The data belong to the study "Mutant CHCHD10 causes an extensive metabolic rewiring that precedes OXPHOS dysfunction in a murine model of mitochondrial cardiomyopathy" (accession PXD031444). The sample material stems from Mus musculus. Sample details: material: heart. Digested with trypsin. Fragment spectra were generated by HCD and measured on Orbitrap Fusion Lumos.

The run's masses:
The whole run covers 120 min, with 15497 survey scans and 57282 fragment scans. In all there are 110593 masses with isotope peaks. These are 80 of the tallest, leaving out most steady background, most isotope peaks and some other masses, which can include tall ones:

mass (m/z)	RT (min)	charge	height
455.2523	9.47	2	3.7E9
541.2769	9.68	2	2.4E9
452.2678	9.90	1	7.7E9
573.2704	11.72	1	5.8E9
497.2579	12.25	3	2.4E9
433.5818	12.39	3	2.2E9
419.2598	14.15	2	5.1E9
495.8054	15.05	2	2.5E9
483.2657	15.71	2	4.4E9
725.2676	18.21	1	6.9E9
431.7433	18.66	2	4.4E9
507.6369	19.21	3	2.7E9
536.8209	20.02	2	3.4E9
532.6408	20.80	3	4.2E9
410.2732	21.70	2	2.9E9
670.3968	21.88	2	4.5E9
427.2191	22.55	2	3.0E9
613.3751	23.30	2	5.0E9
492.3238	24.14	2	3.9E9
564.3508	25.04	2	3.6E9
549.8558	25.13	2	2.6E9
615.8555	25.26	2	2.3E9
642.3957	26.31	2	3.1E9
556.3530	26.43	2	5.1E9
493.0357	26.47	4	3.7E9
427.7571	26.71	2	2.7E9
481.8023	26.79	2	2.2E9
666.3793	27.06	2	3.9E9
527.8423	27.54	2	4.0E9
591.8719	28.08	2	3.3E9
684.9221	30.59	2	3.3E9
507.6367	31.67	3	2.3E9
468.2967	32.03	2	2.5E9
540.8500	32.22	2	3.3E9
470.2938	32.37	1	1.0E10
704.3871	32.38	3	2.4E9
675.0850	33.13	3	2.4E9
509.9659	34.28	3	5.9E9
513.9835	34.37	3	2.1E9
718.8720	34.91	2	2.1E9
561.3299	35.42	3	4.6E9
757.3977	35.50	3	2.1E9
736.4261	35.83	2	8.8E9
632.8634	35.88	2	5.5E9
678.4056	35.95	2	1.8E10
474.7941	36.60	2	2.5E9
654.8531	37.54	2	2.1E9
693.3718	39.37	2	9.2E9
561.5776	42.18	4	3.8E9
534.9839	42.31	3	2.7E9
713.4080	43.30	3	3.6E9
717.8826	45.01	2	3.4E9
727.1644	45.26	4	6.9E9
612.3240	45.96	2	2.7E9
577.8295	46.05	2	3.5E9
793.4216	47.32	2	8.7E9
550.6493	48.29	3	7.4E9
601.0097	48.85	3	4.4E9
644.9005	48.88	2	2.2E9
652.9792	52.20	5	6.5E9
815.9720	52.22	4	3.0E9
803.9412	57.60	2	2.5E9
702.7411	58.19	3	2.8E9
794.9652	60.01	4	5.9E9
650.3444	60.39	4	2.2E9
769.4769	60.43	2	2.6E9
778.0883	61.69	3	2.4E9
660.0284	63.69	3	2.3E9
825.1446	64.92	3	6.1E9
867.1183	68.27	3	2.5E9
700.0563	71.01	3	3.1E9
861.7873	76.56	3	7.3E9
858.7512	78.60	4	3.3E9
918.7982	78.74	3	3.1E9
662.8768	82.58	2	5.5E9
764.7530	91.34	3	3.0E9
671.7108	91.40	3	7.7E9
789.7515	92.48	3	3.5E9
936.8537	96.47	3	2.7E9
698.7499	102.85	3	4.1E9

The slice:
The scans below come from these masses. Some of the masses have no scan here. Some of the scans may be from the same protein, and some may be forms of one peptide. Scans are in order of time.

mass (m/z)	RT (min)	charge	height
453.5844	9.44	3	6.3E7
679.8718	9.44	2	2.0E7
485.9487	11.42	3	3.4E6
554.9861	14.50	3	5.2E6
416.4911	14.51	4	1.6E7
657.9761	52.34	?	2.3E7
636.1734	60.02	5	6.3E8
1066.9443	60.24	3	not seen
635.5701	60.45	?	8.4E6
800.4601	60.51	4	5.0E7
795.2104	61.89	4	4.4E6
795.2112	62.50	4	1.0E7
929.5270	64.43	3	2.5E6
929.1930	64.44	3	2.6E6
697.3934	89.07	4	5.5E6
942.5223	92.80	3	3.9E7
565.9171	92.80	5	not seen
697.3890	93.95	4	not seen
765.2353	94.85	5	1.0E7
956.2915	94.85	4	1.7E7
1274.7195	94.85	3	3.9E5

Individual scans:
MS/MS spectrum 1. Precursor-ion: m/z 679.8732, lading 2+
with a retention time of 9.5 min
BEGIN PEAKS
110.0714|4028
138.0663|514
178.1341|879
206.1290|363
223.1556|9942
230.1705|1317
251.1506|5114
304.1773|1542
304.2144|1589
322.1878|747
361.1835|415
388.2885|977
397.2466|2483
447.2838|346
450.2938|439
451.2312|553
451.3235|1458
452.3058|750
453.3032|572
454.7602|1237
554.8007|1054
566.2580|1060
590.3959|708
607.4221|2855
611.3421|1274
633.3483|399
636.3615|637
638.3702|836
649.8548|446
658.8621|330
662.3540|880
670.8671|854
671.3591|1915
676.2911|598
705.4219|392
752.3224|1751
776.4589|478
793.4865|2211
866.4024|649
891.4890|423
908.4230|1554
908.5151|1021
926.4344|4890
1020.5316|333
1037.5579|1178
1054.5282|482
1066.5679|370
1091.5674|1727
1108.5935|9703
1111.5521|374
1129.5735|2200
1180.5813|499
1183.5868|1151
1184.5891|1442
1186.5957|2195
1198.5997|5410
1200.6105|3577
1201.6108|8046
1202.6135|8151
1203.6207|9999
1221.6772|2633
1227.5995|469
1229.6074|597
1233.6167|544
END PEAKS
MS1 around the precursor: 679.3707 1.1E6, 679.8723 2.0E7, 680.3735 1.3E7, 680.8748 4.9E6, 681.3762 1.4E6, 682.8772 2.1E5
Assignment: HIAEDADRK[+304.2071]
Conf.: secure
Could also be: none found
Marked peaks: 223.1556 = a_2, 1108.5935 = y_7, 251.1506 = b_2, 110.0714 = Imm-H, 607.4221 = y_2, 1221.6772 = y_8, 397.2466 = y_4^2, 793.4865 = y_4, 671.3591 = precursor-NH3^2, 752.3224 = b_7, 1091.5674 = y_7-NH3, 908.4230 = b_8, 304.1773 = b_3-H2O, 451.3235 = y_1, 611.3421 = y_8^2, 454.7602 = y_5^2, 1037.5579 = y_6, 566.2580 = b_5, 554.8007 = y_7^2, 908.5151 = y_5, 670.8671 = precursor-H2O^2, 322.1878 = b_3, 590.3959 = y_2-NH3, 451.2312 = b_4, 776.4589 = y_4-NH3, 891.4890 = y_5-NH3, 705.4219 = y_3-NH3, 1020.5316 = y_6-NH3

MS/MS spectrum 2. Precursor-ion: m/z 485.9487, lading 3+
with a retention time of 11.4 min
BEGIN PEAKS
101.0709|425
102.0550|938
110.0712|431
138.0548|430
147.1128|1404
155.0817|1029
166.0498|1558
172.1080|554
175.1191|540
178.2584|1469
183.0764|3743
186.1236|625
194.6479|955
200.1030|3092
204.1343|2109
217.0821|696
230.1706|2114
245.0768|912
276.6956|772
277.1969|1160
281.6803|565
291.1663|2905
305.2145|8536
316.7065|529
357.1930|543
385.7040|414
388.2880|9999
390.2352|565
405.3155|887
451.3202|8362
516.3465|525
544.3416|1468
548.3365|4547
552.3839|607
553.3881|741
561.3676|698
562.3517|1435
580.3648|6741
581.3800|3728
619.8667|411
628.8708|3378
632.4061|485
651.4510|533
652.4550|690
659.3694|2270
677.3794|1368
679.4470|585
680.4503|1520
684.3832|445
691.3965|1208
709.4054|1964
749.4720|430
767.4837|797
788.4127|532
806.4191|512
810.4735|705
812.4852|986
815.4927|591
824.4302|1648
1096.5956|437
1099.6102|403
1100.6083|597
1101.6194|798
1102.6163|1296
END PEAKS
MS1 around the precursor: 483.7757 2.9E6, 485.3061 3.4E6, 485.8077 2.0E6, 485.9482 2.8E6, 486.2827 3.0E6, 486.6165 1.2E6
Assignment: AQK[+304.2071]DEEK[+304.2071]
Conf.: secure
Could also be: none found
Marked peaks: 305.2145 = tag ion, 451.3202 = y_1, 580.3648 = y_2, 183.0764 = b_2-NH3, 628.8708 = y_5^2, 200.1030 = b_2, 659.3694 = internal-K[+304.2071]DE-H2O, 709.4054 = y_3, 824.4302 = y_4, 562.3517 = y_2-H2O, 677.3794 = internal-K[+304.2071]DE, 691.3965 = y_3-H2O, 102.0550 = Imm-E, 281.6803 = y_2-H2O^2, 172.1080 = a_2, 316.7065 = b_3^2, 806.4191 = y_4-H2O, 632.4061 = b_3, 684.3832 = y_6-NH3^2, 101.0709 = Imm-Q, 619.8667 = y_5-H2O^2

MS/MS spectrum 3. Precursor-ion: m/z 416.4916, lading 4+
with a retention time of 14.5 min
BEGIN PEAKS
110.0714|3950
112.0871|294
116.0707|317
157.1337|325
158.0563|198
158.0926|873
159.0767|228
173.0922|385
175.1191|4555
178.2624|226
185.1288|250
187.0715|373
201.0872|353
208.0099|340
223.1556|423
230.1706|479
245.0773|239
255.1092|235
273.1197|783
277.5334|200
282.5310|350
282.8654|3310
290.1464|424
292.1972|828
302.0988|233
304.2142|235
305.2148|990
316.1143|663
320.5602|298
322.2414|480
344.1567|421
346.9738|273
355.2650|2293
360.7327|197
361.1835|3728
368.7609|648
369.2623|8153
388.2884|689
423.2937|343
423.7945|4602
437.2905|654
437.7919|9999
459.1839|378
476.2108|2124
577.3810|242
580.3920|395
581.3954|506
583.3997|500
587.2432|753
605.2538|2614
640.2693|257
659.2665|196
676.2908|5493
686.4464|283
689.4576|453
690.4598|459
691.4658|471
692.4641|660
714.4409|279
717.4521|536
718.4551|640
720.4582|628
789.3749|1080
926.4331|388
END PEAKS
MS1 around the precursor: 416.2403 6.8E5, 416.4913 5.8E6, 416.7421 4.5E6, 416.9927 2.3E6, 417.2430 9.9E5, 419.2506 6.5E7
Assignment: [+304.2071]-K[+304.2071]HIAEDADR
Conf.: secure
Could also be: none found
Marked peaks: 437.7919 = b_2^2, 369.2623 = b_1^2, 676.2908 = y_6, 175.1191 = y_1, 110.0714 = Imm-H, 361.1835 = y_3, 605.2538 = y_5, 476.2108 = y_4, 789.3749 = y_7, 305.2148 = tag ion, 158.0926 = y_1-NH3, 292.1972 = b_2^3, 273.1197 = y_2-NH3, 587.2432 = y_5-H2O, 316.1143 = internal-AED, 290.1464 = y_2, 344.1567 = y_3-NH3, 926.4331 = y_8, 173.0922 = internal-AE-CO, 459.1839 = y_4-NH3, 187.0715 = internal-DA, 201.0872 = internal-AE, 157.1337 = internal-IA-CO, 112.0871 = Imm-R-NH3, 185.1288 = internal-IA, 245.0773 = internal-ED, 302.0988 = internal-DAD, 159.0767 = internal-DA-CO, 659.2665 = y_6-NH3

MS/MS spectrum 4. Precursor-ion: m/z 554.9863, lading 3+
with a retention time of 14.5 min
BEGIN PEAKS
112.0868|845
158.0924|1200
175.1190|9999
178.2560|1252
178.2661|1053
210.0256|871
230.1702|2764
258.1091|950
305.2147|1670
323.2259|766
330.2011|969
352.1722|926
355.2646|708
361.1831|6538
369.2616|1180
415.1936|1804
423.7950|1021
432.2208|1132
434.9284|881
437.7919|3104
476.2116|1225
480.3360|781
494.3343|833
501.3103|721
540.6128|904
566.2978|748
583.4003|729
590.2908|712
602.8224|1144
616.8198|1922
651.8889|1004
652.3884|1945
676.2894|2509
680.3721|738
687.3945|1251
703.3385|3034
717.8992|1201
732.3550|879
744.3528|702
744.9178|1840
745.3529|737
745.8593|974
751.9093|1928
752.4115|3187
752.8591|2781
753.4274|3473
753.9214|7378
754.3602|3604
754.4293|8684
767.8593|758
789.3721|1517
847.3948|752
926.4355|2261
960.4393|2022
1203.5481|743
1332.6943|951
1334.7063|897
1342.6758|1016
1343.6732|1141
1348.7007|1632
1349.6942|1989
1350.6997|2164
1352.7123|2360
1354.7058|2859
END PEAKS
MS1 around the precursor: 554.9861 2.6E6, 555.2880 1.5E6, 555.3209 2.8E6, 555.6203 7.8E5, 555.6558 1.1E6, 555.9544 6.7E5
The same neutral mass as scan 3, at another charge and at about the same time. The peaks in common include scan 3's b_1^2, b_2^2, y_1, y_3, y_4, y_6, y_7 and y_8.
Assignment: [+304.2071]-K[+304.2071]HIAEDADR
Conf.: secure
Could also be: none found
Marked peaks: 175.1190 = y_1, 361.1831 = y_3, 437.7919 = b_2^2, 676.2894 = y_6, 926.4355 = y_8, 744.9178 = b_8^2, 305.2147 = tag ion, 789.3721 = y_7, 476.2116 = y_4, 158.0924 = y_1-NH3, 369.2616 = b_1^2, 651.8889 = b_6^2, 112.0868 = Imm-R-NH3, 494.3343 = b_3^2

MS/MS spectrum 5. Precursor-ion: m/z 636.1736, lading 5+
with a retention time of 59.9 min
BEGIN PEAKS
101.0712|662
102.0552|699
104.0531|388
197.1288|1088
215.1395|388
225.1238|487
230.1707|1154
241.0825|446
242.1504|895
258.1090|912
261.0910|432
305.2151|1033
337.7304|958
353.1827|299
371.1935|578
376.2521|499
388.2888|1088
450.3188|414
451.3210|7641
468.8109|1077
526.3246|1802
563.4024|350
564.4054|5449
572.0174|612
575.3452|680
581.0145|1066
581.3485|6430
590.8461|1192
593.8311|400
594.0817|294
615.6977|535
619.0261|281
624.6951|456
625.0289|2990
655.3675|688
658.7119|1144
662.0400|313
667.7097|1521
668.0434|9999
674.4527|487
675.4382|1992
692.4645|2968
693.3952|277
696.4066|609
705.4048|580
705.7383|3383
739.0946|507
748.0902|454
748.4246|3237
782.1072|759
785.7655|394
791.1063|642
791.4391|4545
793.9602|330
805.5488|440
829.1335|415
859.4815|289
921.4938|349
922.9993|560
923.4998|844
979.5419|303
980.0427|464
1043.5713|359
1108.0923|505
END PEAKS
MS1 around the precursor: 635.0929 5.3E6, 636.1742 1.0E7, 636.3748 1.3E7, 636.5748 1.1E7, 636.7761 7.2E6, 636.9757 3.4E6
Assignment: [+304.2071]-AQK[+304.2071]DEEK[+304.2071]MEIQEIQLK[+304.2071]
Conf.: secure
Could also be: none found
Marked peaks: 668.0434 = b_9^3, 451.3210 = y_1, 581.3485 = b_7^3, 564.4054 = y_2, 791.4391 = b_12^3, 705.7383 = b_10^3, 748.4246 = b_11^3, 625.0289 = b_8^3, 692.4645 = y_3, 675.4382 = y_3-NH3, 526.3246 = b_4^2, 590.8461 = b_5^2, 468.8109 = b_3^2, 305.2151 = tag ion, 258.1090 = internal-QE, 242.1504 = internal-IQ, 102.0552 = Imm-E, 655.3675 = b_6^2, 101.0712 = Imm-Q, 371.1935 = internal-EIQ, 376.2521 = b_1, 674.4527 = y_3-H2O, 805.5488 = y_4, 261.0910 = internal-ME, 829.1335 = b_13^3, 104.0531 = Imm-M, 353.1827 = internal-EIQ-H2O, 693.3952 = internal-EK[+304.2071]M

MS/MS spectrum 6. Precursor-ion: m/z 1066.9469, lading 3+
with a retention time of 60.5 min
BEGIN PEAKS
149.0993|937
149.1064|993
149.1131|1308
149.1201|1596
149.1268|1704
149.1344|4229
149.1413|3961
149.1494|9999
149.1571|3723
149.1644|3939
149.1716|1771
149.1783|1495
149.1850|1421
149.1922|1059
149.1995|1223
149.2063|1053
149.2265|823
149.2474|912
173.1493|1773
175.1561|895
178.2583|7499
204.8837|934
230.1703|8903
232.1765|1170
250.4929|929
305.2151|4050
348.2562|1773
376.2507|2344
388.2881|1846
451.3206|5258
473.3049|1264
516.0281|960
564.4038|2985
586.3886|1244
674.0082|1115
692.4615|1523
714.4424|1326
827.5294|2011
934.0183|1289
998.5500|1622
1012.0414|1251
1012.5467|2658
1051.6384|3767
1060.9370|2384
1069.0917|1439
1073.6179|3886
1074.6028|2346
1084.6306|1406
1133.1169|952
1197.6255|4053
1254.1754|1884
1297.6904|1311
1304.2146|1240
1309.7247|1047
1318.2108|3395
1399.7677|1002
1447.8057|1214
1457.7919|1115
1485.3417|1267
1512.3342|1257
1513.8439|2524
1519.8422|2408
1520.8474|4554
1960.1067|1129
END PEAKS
Against scan 5, the neutral mass is about 21.99 Da heavier. The peaks in common include that scan's b_1, y_1, y_2 and y_3.
Assignment: [+304.2071]-AQK[+304.2071]DEEK[+304.2071]MEIQEIQLK[+304.2071] plus a sodium ion in place of a proton (+21.982 Da), site not determined
Conf.: probable
Could also be: none found
Marked peaks: 451.3206 = y_1, 305.2151 = tag ion, 1051.6384 = b_4, 1318.2108 = b_14^2, 564.4038 = y_2, 1012.5467 = b_9^2, 1060.9370 = precursor-H2O^3, 1074.6028 = y_12^2, 376.2507 = b_1, 1254.1754 = b_13^2, 348.2562 = a_1, 692.4615 = y_3, 1069.0917 = b_10^2, 1457.7919 = y_9, 1309.7247 = b_6, 1133.1169 = b_11^2

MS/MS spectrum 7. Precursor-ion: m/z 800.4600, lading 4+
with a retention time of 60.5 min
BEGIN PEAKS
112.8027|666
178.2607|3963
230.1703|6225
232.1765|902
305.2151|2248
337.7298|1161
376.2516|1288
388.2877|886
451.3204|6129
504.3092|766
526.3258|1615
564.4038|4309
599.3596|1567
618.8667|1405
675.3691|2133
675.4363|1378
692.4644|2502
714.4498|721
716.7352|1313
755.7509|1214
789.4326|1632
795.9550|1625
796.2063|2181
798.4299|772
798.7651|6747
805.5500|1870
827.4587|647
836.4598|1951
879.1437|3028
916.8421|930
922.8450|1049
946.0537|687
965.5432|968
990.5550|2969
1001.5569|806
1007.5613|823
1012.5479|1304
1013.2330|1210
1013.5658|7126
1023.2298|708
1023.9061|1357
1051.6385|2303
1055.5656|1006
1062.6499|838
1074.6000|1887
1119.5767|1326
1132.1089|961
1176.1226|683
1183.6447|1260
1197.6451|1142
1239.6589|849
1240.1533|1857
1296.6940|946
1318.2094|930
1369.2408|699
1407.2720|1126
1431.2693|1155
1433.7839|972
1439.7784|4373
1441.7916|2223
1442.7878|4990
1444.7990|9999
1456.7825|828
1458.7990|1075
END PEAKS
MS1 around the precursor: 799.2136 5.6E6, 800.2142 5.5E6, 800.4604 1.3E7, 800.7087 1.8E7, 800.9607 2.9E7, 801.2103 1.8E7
Same neutral mass as scan 6, in a different charge state and at about the same time. Shared peaks include that scan's b_1, b_4, b_9^2, b_14^2, y_1, y_2, y_3 and y_12^2.
Assignment: [+304.2071]-AQK[+304.2071]DEEK[+304.2071]MEIQEIQLK[+304.2071] with a sodium ion in place of a proton (+21.982 Da); the site is not settled
Conf.: probable
Could also be: none found
Marked peaks: 798.7651 = b_12^3, 451.3204 = y_1, 1439.7784 = y_9-H2O, 564.4038 = y_2, 879.1437 = b_14^3, 692.4644 = y_3, 1051.6385 = b_4, 305.2151 = tag ion, 796.2063 = precursor-NH3^4, 675.3691 = b_9^3, 836.4598 = b_13^3, 1074.6000 = y_12^2, 805.5500 = y_4, 795.9550 = precursor-H2O^4, 526.3258 = b_4^2, 675.4363 = y_3-NH3, 716.7352 = y_12^3, 1012.5479 = b_9^2, 376.2516 = b_1, 755.7509 = b_11^3, 1197.6451 = b_12^2, 1132.1089 = y_13^2, 916.8421 = b_15^3, 1318.2094 = b_14^2, 1062.6499 = y_6, 1001.5569 = y_11-NH3^2, 504.3092 = b_2

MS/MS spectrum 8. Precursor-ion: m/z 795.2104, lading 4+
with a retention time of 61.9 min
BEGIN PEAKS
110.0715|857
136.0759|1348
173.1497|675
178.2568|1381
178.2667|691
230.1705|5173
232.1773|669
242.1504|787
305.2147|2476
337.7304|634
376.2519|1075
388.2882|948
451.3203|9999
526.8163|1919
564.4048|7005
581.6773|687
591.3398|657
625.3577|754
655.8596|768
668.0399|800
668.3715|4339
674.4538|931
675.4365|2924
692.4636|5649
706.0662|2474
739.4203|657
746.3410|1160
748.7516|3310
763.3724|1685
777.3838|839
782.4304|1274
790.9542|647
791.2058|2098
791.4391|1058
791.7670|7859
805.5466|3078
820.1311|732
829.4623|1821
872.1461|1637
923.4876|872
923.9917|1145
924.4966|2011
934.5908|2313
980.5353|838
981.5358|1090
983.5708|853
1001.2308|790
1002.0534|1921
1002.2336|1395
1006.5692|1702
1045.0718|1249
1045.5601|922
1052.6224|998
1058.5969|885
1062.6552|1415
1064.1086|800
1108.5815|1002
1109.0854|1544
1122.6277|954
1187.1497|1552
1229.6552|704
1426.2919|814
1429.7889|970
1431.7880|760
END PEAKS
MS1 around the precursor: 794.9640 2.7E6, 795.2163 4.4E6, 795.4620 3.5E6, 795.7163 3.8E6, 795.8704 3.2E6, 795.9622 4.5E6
Compared with scan 5, this peptide measures about 0.98 Da heavier. Recurring here: that scan's b_1, y_1, y_2, y_3 and y_4. Shifted by that mass, divided by the ion's charge: that scan's b_4^2 to 526.8163, b_5^2 to 591.3398, b_6^2 to 655.8596, b_7^3 to 581.6773, b_8^3 to 625.3577.
Assignment: [+304.2071]-AQ[+0.9840]K[+304.2071]DEEK[+304.2071]MEIQEIQLK[+304.2071]
Conf.: probable
Could also be: none found
Marked peaks: 451.3203 = y_1, 791.7670 = b_12^3, 564.4048 = y_2, 692.4636 = y_3, 668.3715 = b_9^3, 748.7516 = b_11^3, 805.5466 = y_4, 675.4365 = y_3-NH3, 305.2147 = tag ion, 706.0662 = b_10^3, 934.5908 = y_5, 791.2058 = precursor-NH3^4 13C, 1002.0534 = b_9^2, 526.8163 = b_4^2, 829.4623 = b_13^3, 872.1461 = b_14^3, 1187.1497 = b_12^2, 1062.6552 = y_6, 376.2519 = b_1, 1052.6224 = b_4, 1122.6277 = b_11^2, 674.4538 = y_3-H2O, 1058.5969 = b_10^2, 242.1504 = internal-IQ, 655.8596 = b_6^2, 625.3577 = b_8^3, 581.6773 = b_7^3, 591.3398 = b_5^2, 790.9542 = precursor-NH3^4

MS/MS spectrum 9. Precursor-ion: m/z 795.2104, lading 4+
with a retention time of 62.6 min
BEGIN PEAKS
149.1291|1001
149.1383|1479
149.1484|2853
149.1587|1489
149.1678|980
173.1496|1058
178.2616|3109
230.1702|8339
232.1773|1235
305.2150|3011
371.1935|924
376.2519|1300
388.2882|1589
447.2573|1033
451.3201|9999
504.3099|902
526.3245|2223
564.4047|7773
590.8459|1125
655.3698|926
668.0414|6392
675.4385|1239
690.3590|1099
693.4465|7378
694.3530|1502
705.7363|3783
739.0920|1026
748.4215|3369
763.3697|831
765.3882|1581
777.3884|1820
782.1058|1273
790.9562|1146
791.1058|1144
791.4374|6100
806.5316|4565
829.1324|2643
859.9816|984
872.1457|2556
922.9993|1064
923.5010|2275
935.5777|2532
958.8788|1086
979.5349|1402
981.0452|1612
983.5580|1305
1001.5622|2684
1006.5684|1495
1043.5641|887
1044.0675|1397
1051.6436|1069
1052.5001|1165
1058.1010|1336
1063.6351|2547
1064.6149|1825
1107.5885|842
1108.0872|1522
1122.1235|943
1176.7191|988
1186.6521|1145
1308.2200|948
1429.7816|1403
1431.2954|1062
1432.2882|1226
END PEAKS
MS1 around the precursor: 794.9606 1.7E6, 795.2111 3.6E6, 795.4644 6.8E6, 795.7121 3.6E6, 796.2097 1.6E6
The same precursor as scan 8. A modification may sit on another residue here, which would move the fragments between the two sites. Recurring here: that scan's b_1, b_14^3, y_1 and y_2.
Assignment: [+304.2071]-AQK[+304.2071]DEEK[+304.2071]MEIQEIQ[+0.9840]LK[+304.2071]
Conf.: secure
Could also be: none found
Marked peaks: 451.3201 = y_1, 564.4047 = y_2, 693.4465 = y_3, 668.0414 = b_9^3, 791.4374 = b_12^3, 806.5316 = y_4, 705.7363 = b_10^3, 748.4215 = b_11^3, 305.2150 = tag ion, 1001.5622 = b_9^2, 829.1324 = b_13^3, 872.1457 = b_14^3, 1063.6351 = y_6, 935.5777 = y_5, 526.3245 = b_4^2, 1058.1010 = b_10^2, 376.2519 = b_1, 675.4385 = y_3-H2O, 790.9562 = precursor-NH3^4, 1186.6521 = b_12^2, 590.8459 = b_5^2, 1051.6436 = b_4, 1176.7191 = y_7, 1122.1235 = b_11^2, 655.3698 = b_6^2, 371.1935 = internal-EIQ, 504.3099 = b_2

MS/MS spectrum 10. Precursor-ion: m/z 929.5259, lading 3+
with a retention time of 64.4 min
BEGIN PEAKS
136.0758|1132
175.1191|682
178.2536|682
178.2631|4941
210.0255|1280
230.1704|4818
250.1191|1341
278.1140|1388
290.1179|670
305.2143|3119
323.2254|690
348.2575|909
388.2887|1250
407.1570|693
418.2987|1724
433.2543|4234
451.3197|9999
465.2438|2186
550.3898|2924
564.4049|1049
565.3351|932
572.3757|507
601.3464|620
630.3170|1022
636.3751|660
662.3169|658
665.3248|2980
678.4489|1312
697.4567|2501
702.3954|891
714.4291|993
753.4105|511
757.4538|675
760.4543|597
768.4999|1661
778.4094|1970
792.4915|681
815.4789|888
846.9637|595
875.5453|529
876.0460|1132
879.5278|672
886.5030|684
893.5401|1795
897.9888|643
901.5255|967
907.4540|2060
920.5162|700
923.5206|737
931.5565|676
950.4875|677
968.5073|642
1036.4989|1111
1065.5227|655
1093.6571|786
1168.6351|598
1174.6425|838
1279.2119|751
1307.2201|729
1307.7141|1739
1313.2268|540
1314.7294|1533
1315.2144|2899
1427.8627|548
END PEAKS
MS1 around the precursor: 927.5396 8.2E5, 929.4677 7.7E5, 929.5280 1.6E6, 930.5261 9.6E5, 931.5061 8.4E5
Assignment: no reliable match

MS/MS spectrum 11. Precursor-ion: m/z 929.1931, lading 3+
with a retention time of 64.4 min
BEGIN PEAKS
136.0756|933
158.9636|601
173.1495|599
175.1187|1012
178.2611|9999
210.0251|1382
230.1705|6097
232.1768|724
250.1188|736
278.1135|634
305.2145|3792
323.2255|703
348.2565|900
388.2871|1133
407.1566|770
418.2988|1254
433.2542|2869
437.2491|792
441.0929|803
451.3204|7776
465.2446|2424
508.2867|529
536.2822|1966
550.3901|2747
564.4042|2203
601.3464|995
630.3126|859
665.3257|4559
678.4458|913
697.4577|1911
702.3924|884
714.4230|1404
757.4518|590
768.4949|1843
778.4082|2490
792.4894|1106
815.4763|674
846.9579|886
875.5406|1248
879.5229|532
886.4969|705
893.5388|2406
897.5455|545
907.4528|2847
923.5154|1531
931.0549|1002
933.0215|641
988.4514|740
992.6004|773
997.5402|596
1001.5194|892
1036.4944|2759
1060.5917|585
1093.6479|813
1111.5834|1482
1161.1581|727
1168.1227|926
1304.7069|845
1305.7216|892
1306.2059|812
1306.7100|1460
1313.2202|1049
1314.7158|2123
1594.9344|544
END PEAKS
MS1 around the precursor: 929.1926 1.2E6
Assignment: [+304.2071]-C[+57.0215]AELEEE[-18.0106]LK[+304.2071]TVTNNLK[+304.2071]
Conf.: probable
Could also be: none found
Marked peaks: 451.3204 = y_1, 665.3257 = b_3, 305.2145 = tag ion, 907.4528 = b_5, 1036.4944 = b_6, 778.4082 = b_4, 465.2446 = b_1, 893.5388 = y_5, 564.4042 = y_2, 536.2822 = b_2, 923.5154 = precursor-NH3^3, 1111.5834 = b_14^2, 875.5406 = y_10^2, 792.4894 = y_4, 931.0549 = y_11-H2O^2, 1168.1227 = b_15^2, 678.4458 = y_3, 846.9579 = b_9^2, 1093.6479 = y_7, 437.2491 = a_1, 992.6004 = y_6, 1161.1581 = y_15^2, 997.5402 = b_12^2, 508.2867 = a_2

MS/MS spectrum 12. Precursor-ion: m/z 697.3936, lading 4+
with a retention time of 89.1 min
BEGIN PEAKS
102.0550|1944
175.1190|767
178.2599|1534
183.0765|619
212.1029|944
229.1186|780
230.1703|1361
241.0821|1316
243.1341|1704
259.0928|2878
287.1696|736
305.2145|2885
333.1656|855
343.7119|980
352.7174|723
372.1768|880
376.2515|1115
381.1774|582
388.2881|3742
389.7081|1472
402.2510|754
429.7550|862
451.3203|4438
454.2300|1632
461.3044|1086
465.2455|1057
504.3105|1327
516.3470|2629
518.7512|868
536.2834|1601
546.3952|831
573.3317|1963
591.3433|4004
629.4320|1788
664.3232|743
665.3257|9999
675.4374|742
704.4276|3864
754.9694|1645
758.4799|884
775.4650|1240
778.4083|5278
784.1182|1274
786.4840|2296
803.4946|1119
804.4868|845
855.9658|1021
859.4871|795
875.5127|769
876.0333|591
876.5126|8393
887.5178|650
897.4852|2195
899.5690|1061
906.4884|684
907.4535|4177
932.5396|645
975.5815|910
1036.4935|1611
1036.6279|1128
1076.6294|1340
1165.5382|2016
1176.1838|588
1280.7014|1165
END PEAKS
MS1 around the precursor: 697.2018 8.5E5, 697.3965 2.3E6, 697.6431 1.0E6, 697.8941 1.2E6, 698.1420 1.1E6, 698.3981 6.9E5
Assignment: [+304.2071]-C[+57.0215]AELEEELK[+304.2071]TVTNN[-17.0265]LK[+304.2071]
Conf.: outside chance
Could also be: [+304.2071]-C[+57.0215]AELEEELK[+304.2071]TVTN[-17.0265]NLK[+304.2071], outside chance
The fragments leave the site open.
Marked peaks (first sequence): 665.3257 = b_3, 876.5126 = y_5, 778.4083 = b_4, 451.3203 = y_1, 907.4535 = b_5, 305.2145 = tag ion, 259.0928 = internal-EE, 897.4852 = b_10-H2O^2, 1165.5382 = b_7, 102.0550 = Imm-E, 243.1341 = internal-EL, 754.9694 = y_8^2, 1036.4935 = b_6, 536.2834 = b_2, 1076.6294 = y_7, 241.0821 = internal-EE-H2O, 775.4650 = y_4, 465.2455 = b_1, 855.9658 = b_9^2, 975.5815 = y_6, 372.1768 = internal-ELE, 429.7550 = y_5-H2O^2, 546.3952 = y_2-H2O, 859.4871 = y_5-NH3, 675.4374 = internal-ELK[+304.2071], 906.4884 = b_10^2, 876.0333 = y_10^2

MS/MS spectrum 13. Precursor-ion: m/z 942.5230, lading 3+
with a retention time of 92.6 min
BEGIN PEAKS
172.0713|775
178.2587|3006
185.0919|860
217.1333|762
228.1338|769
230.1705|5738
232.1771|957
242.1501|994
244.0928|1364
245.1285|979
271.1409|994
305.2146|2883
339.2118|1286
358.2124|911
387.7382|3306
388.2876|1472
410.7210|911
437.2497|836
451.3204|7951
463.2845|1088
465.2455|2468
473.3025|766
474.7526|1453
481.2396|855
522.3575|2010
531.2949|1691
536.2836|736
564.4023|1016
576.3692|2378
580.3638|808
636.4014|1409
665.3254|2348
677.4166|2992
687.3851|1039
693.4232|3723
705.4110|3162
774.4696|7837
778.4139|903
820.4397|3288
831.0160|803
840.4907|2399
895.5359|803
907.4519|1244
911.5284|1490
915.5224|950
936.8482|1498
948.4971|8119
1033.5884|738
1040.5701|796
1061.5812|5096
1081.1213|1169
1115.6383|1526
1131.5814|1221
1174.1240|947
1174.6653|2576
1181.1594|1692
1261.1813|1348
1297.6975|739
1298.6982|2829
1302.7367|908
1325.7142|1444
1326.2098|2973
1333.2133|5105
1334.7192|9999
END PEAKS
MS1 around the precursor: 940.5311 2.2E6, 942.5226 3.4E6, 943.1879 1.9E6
Assignment: no peptide assigned

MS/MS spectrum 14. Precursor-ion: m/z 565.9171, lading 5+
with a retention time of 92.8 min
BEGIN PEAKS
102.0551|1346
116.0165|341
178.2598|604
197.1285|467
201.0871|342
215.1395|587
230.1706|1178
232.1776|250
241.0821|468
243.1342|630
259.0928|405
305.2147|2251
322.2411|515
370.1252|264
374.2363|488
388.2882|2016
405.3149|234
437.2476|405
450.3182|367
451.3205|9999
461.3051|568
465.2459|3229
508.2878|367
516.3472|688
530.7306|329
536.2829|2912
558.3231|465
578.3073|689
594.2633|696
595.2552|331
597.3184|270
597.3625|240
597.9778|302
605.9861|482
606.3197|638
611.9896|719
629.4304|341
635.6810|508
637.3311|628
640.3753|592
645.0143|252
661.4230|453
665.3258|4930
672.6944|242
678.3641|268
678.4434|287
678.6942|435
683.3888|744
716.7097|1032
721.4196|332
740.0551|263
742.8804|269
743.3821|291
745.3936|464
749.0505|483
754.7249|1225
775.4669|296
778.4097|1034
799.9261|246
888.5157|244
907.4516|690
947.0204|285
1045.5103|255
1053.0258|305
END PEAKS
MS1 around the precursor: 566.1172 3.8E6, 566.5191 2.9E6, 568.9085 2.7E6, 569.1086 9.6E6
Assignment: no confident match

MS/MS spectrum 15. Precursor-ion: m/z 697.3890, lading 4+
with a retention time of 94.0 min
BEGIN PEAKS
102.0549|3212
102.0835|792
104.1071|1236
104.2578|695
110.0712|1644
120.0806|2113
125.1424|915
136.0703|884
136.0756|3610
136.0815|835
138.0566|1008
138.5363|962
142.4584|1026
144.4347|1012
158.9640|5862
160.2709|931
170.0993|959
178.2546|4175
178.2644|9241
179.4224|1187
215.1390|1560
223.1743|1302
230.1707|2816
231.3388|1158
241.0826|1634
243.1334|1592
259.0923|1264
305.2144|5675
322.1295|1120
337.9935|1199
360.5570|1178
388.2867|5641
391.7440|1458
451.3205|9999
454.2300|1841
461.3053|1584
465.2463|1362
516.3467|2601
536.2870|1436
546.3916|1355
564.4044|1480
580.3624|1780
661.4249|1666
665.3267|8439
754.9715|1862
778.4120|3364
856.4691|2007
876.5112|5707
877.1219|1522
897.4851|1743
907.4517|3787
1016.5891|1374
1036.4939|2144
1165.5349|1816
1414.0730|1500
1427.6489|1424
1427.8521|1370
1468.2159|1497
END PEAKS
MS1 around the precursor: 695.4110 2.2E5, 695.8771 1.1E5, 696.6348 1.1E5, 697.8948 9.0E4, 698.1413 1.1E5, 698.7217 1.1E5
Against scan 11, the neutral mass is about 0.97 Da heavier. The peaks in common include scan 11's b_1, b_2, b_3, b_4, b_5, b_6, y_1 and y_2.
Assignment: [+304.2071]-C[+57.0215]AELEEELK[+304.2071]TVTNN[-17.0265]LK[+304.2071]
Conf.: uncertain
Could also be: [+304.2071]-C[+57.0215]AELEEELK[+304.2071]TVTN[-17.0265]NLK[+304.2071], outside chance
The fragments leave the site open.
Marked peaks (first sequence): 451.3205 = y_1, 665.3267 = b_3, 876.5112 = y_5, 305.2144 = tag ion, 907.4517 = b_5, 778.4120 = b_4, 102.0549 = Imm-E, 1036.4939 = b_6, 754.9715 = y_8^2, 1165.5349 = b_7, 897.4851 = b_10-H2O^2, 661.4249 = y_3, 564.4044 = y_2, 536.2870 = b_2, 465.2463 = b_1, 546.3916 = y_2-H2O

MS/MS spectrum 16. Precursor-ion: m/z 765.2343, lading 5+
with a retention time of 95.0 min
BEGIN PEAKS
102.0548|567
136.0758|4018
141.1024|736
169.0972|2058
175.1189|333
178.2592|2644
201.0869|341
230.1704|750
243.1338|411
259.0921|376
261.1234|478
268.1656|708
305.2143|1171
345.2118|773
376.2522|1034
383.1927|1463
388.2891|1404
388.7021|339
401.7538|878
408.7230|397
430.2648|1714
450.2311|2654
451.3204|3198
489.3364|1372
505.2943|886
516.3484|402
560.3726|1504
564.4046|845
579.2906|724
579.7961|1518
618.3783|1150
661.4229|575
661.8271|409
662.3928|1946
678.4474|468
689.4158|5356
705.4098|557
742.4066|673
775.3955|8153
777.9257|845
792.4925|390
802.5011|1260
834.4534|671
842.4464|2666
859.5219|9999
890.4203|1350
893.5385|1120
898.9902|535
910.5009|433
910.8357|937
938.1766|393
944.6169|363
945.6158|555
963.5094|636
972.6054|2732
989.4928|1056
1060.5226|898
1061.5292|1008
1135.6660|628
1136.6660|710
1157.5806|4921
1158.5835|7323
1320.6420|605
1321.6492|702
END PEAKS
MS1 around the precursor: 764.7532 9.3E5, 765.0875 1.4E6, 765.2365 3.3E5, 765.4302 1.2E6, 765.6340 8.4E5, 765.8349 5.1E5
Against scan 11, this peptide measures about 1036.58 Da heavier. Shared peaks include scan 11's y_1, y_2, y_3, y_4 and y_5.
Assignment: [+304.2071]-AELSEGK[+304.2071]C[+57.0215]AELEEELK[+304.2071]TVTNNLK[+304.2071]
Conf.: secure
Could also be: none found
Marked peaks: 451.3204 = y_1, 842.4464 = b_10^2, 662.3928 = b_7^2, 305.2143 = tag ion, 618.3783 = b_3, 893.5385 = y_5, 376.2522 = b_1, 910.8357 = b_16^3 13C, 505.2943 = b_2, 564.4046 = y_2, 777.9257 = b_9^2, 742.4066 = b_8^2, 834.4534 = b_5, 963.5094 = b_12^2, 661.4229 = y_3-NH3, 102.0548 = Imm-E, 705.4098 = b_4, 898.9902 = b_11^2, 678.4474 = y_3, 910.5009 = b_16^3, 792.4925 = y_4
Likely also present: [+304.2071]-AIAELGIYPAVDPLDSTSR (3+), giving 175.1189 = y_1, 450.2311 = y_4, 489.3364 = b_2, 560.3726 = b_3, 689.4158 = b_4, 775.3955 = y_7, 802.5011 = b_5, 859.5219 = b_6, 890.4203 = y_8, 972.6054 = b_7, 989.4928 = y_9, 1060.5226 = y_10, 1135.6660 = b_8, 1157.5806 = y_11, 1320.6420 = y_12

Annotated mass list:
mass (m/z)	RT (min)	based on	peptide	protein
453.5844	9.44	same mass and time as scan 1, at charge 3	HIAEDADRK[+304.2071]	Tpm1
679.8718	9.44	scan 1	HIAEDADRK[+304.2071]	Tpm1
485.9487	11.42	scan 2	AQK[+304.2071]DEEK[+304.2071]	Tpm1
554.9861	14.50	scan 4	[+304.2071]-K[+304.2071]HIAEDADR	Tpm1
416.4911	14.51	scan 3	[+304.2071]-K[+304.2071]HIAEDADR	Tpm1
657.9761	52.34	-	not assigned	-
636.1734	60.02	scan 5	[+304.2071]-AQK[+304.2071]DEEK[+304.2071]MEIQEIQLK[+304.2071]	Tpm1
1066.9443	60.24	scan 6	[+304.2071]-AQK[+304.2071]DEEK[+304.2071]MEIQEIQLK[+304.2071] + a sodium ion in place of a proton (+21.982 Da) (site open)	Tpm1
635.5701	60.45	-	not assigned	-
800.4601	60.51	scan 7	[+304.2071]-AQK[+304.2071]DEEK[+304.2071]MEIQEIQLK[+304.2071] and a sodium ion in place of a proton (+21.982 Da), position not fixed by the fragments	Tpm1
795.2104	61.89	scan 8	[+304.2071]-AQ[+0.9840]K[+304.2071]DEEK[+304.2071]MEIQEIQLK[+304.2071]	Tpm1
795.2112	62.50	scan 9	[+304.2071]-AQK[+304.2071]DEEK[+304.2071]MEIQEIQ[+0.9840]LK[+304.2071]	Tpm1
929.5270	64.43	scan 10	not assigned	-
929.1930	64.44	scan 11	[+304.2071]-C[+57.0215]AELEEE[-18.0106]LK[+304.2071]TVTNNLK[+304.2071]	Tpm1
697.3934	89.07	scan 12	[+304.2071]-C[+57.0215]AELEEELK[+304.2071]TVTNN[-17.0265]LK[+304.2071] (only a guess)	Tpm1, if the peptide is right
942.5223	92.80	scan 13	not assigned	-
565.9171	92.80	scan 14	not assigned	-
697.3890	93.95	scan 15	[+304.2071]-C[+57.0215]AELEEELK[+304.2071]TVTNN[-17.0265]LK[+304.2071] (uncertain)	Tpm1, if the peptide is right
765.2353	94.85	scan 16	[+304.2071]-AELSEGK[+304.2071]C[+57.0215]AELEEELK[+304.2071]TVTNNLK[+304.2071]	Tpm1
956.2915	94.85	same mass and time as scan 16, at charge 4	[+304.2071]-AELSEGK[+304.2071]C[+57.0215]AELEEELK[+304.2071]TVTNNLK[+304.2071]	Tpm1
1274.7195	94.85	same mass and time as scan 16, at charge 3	[+304.2071]-AELSEGK[+304.2071]C[+57.0215]AELEEELK[+304.2071]TVTNNLK[+304.2071]	Tpm1

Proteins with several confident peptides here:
- Scans 1, 2, 3, 4, 5, 6, 7, 8, 9, 11 and 16: 6 peptides of Tropomyosin alpha-1 chain (Tpm1, P58771). These scans cover residues 134-149, 152-161 and 183-205 of its 284 residues. Scans 12 and 15 may belong here too.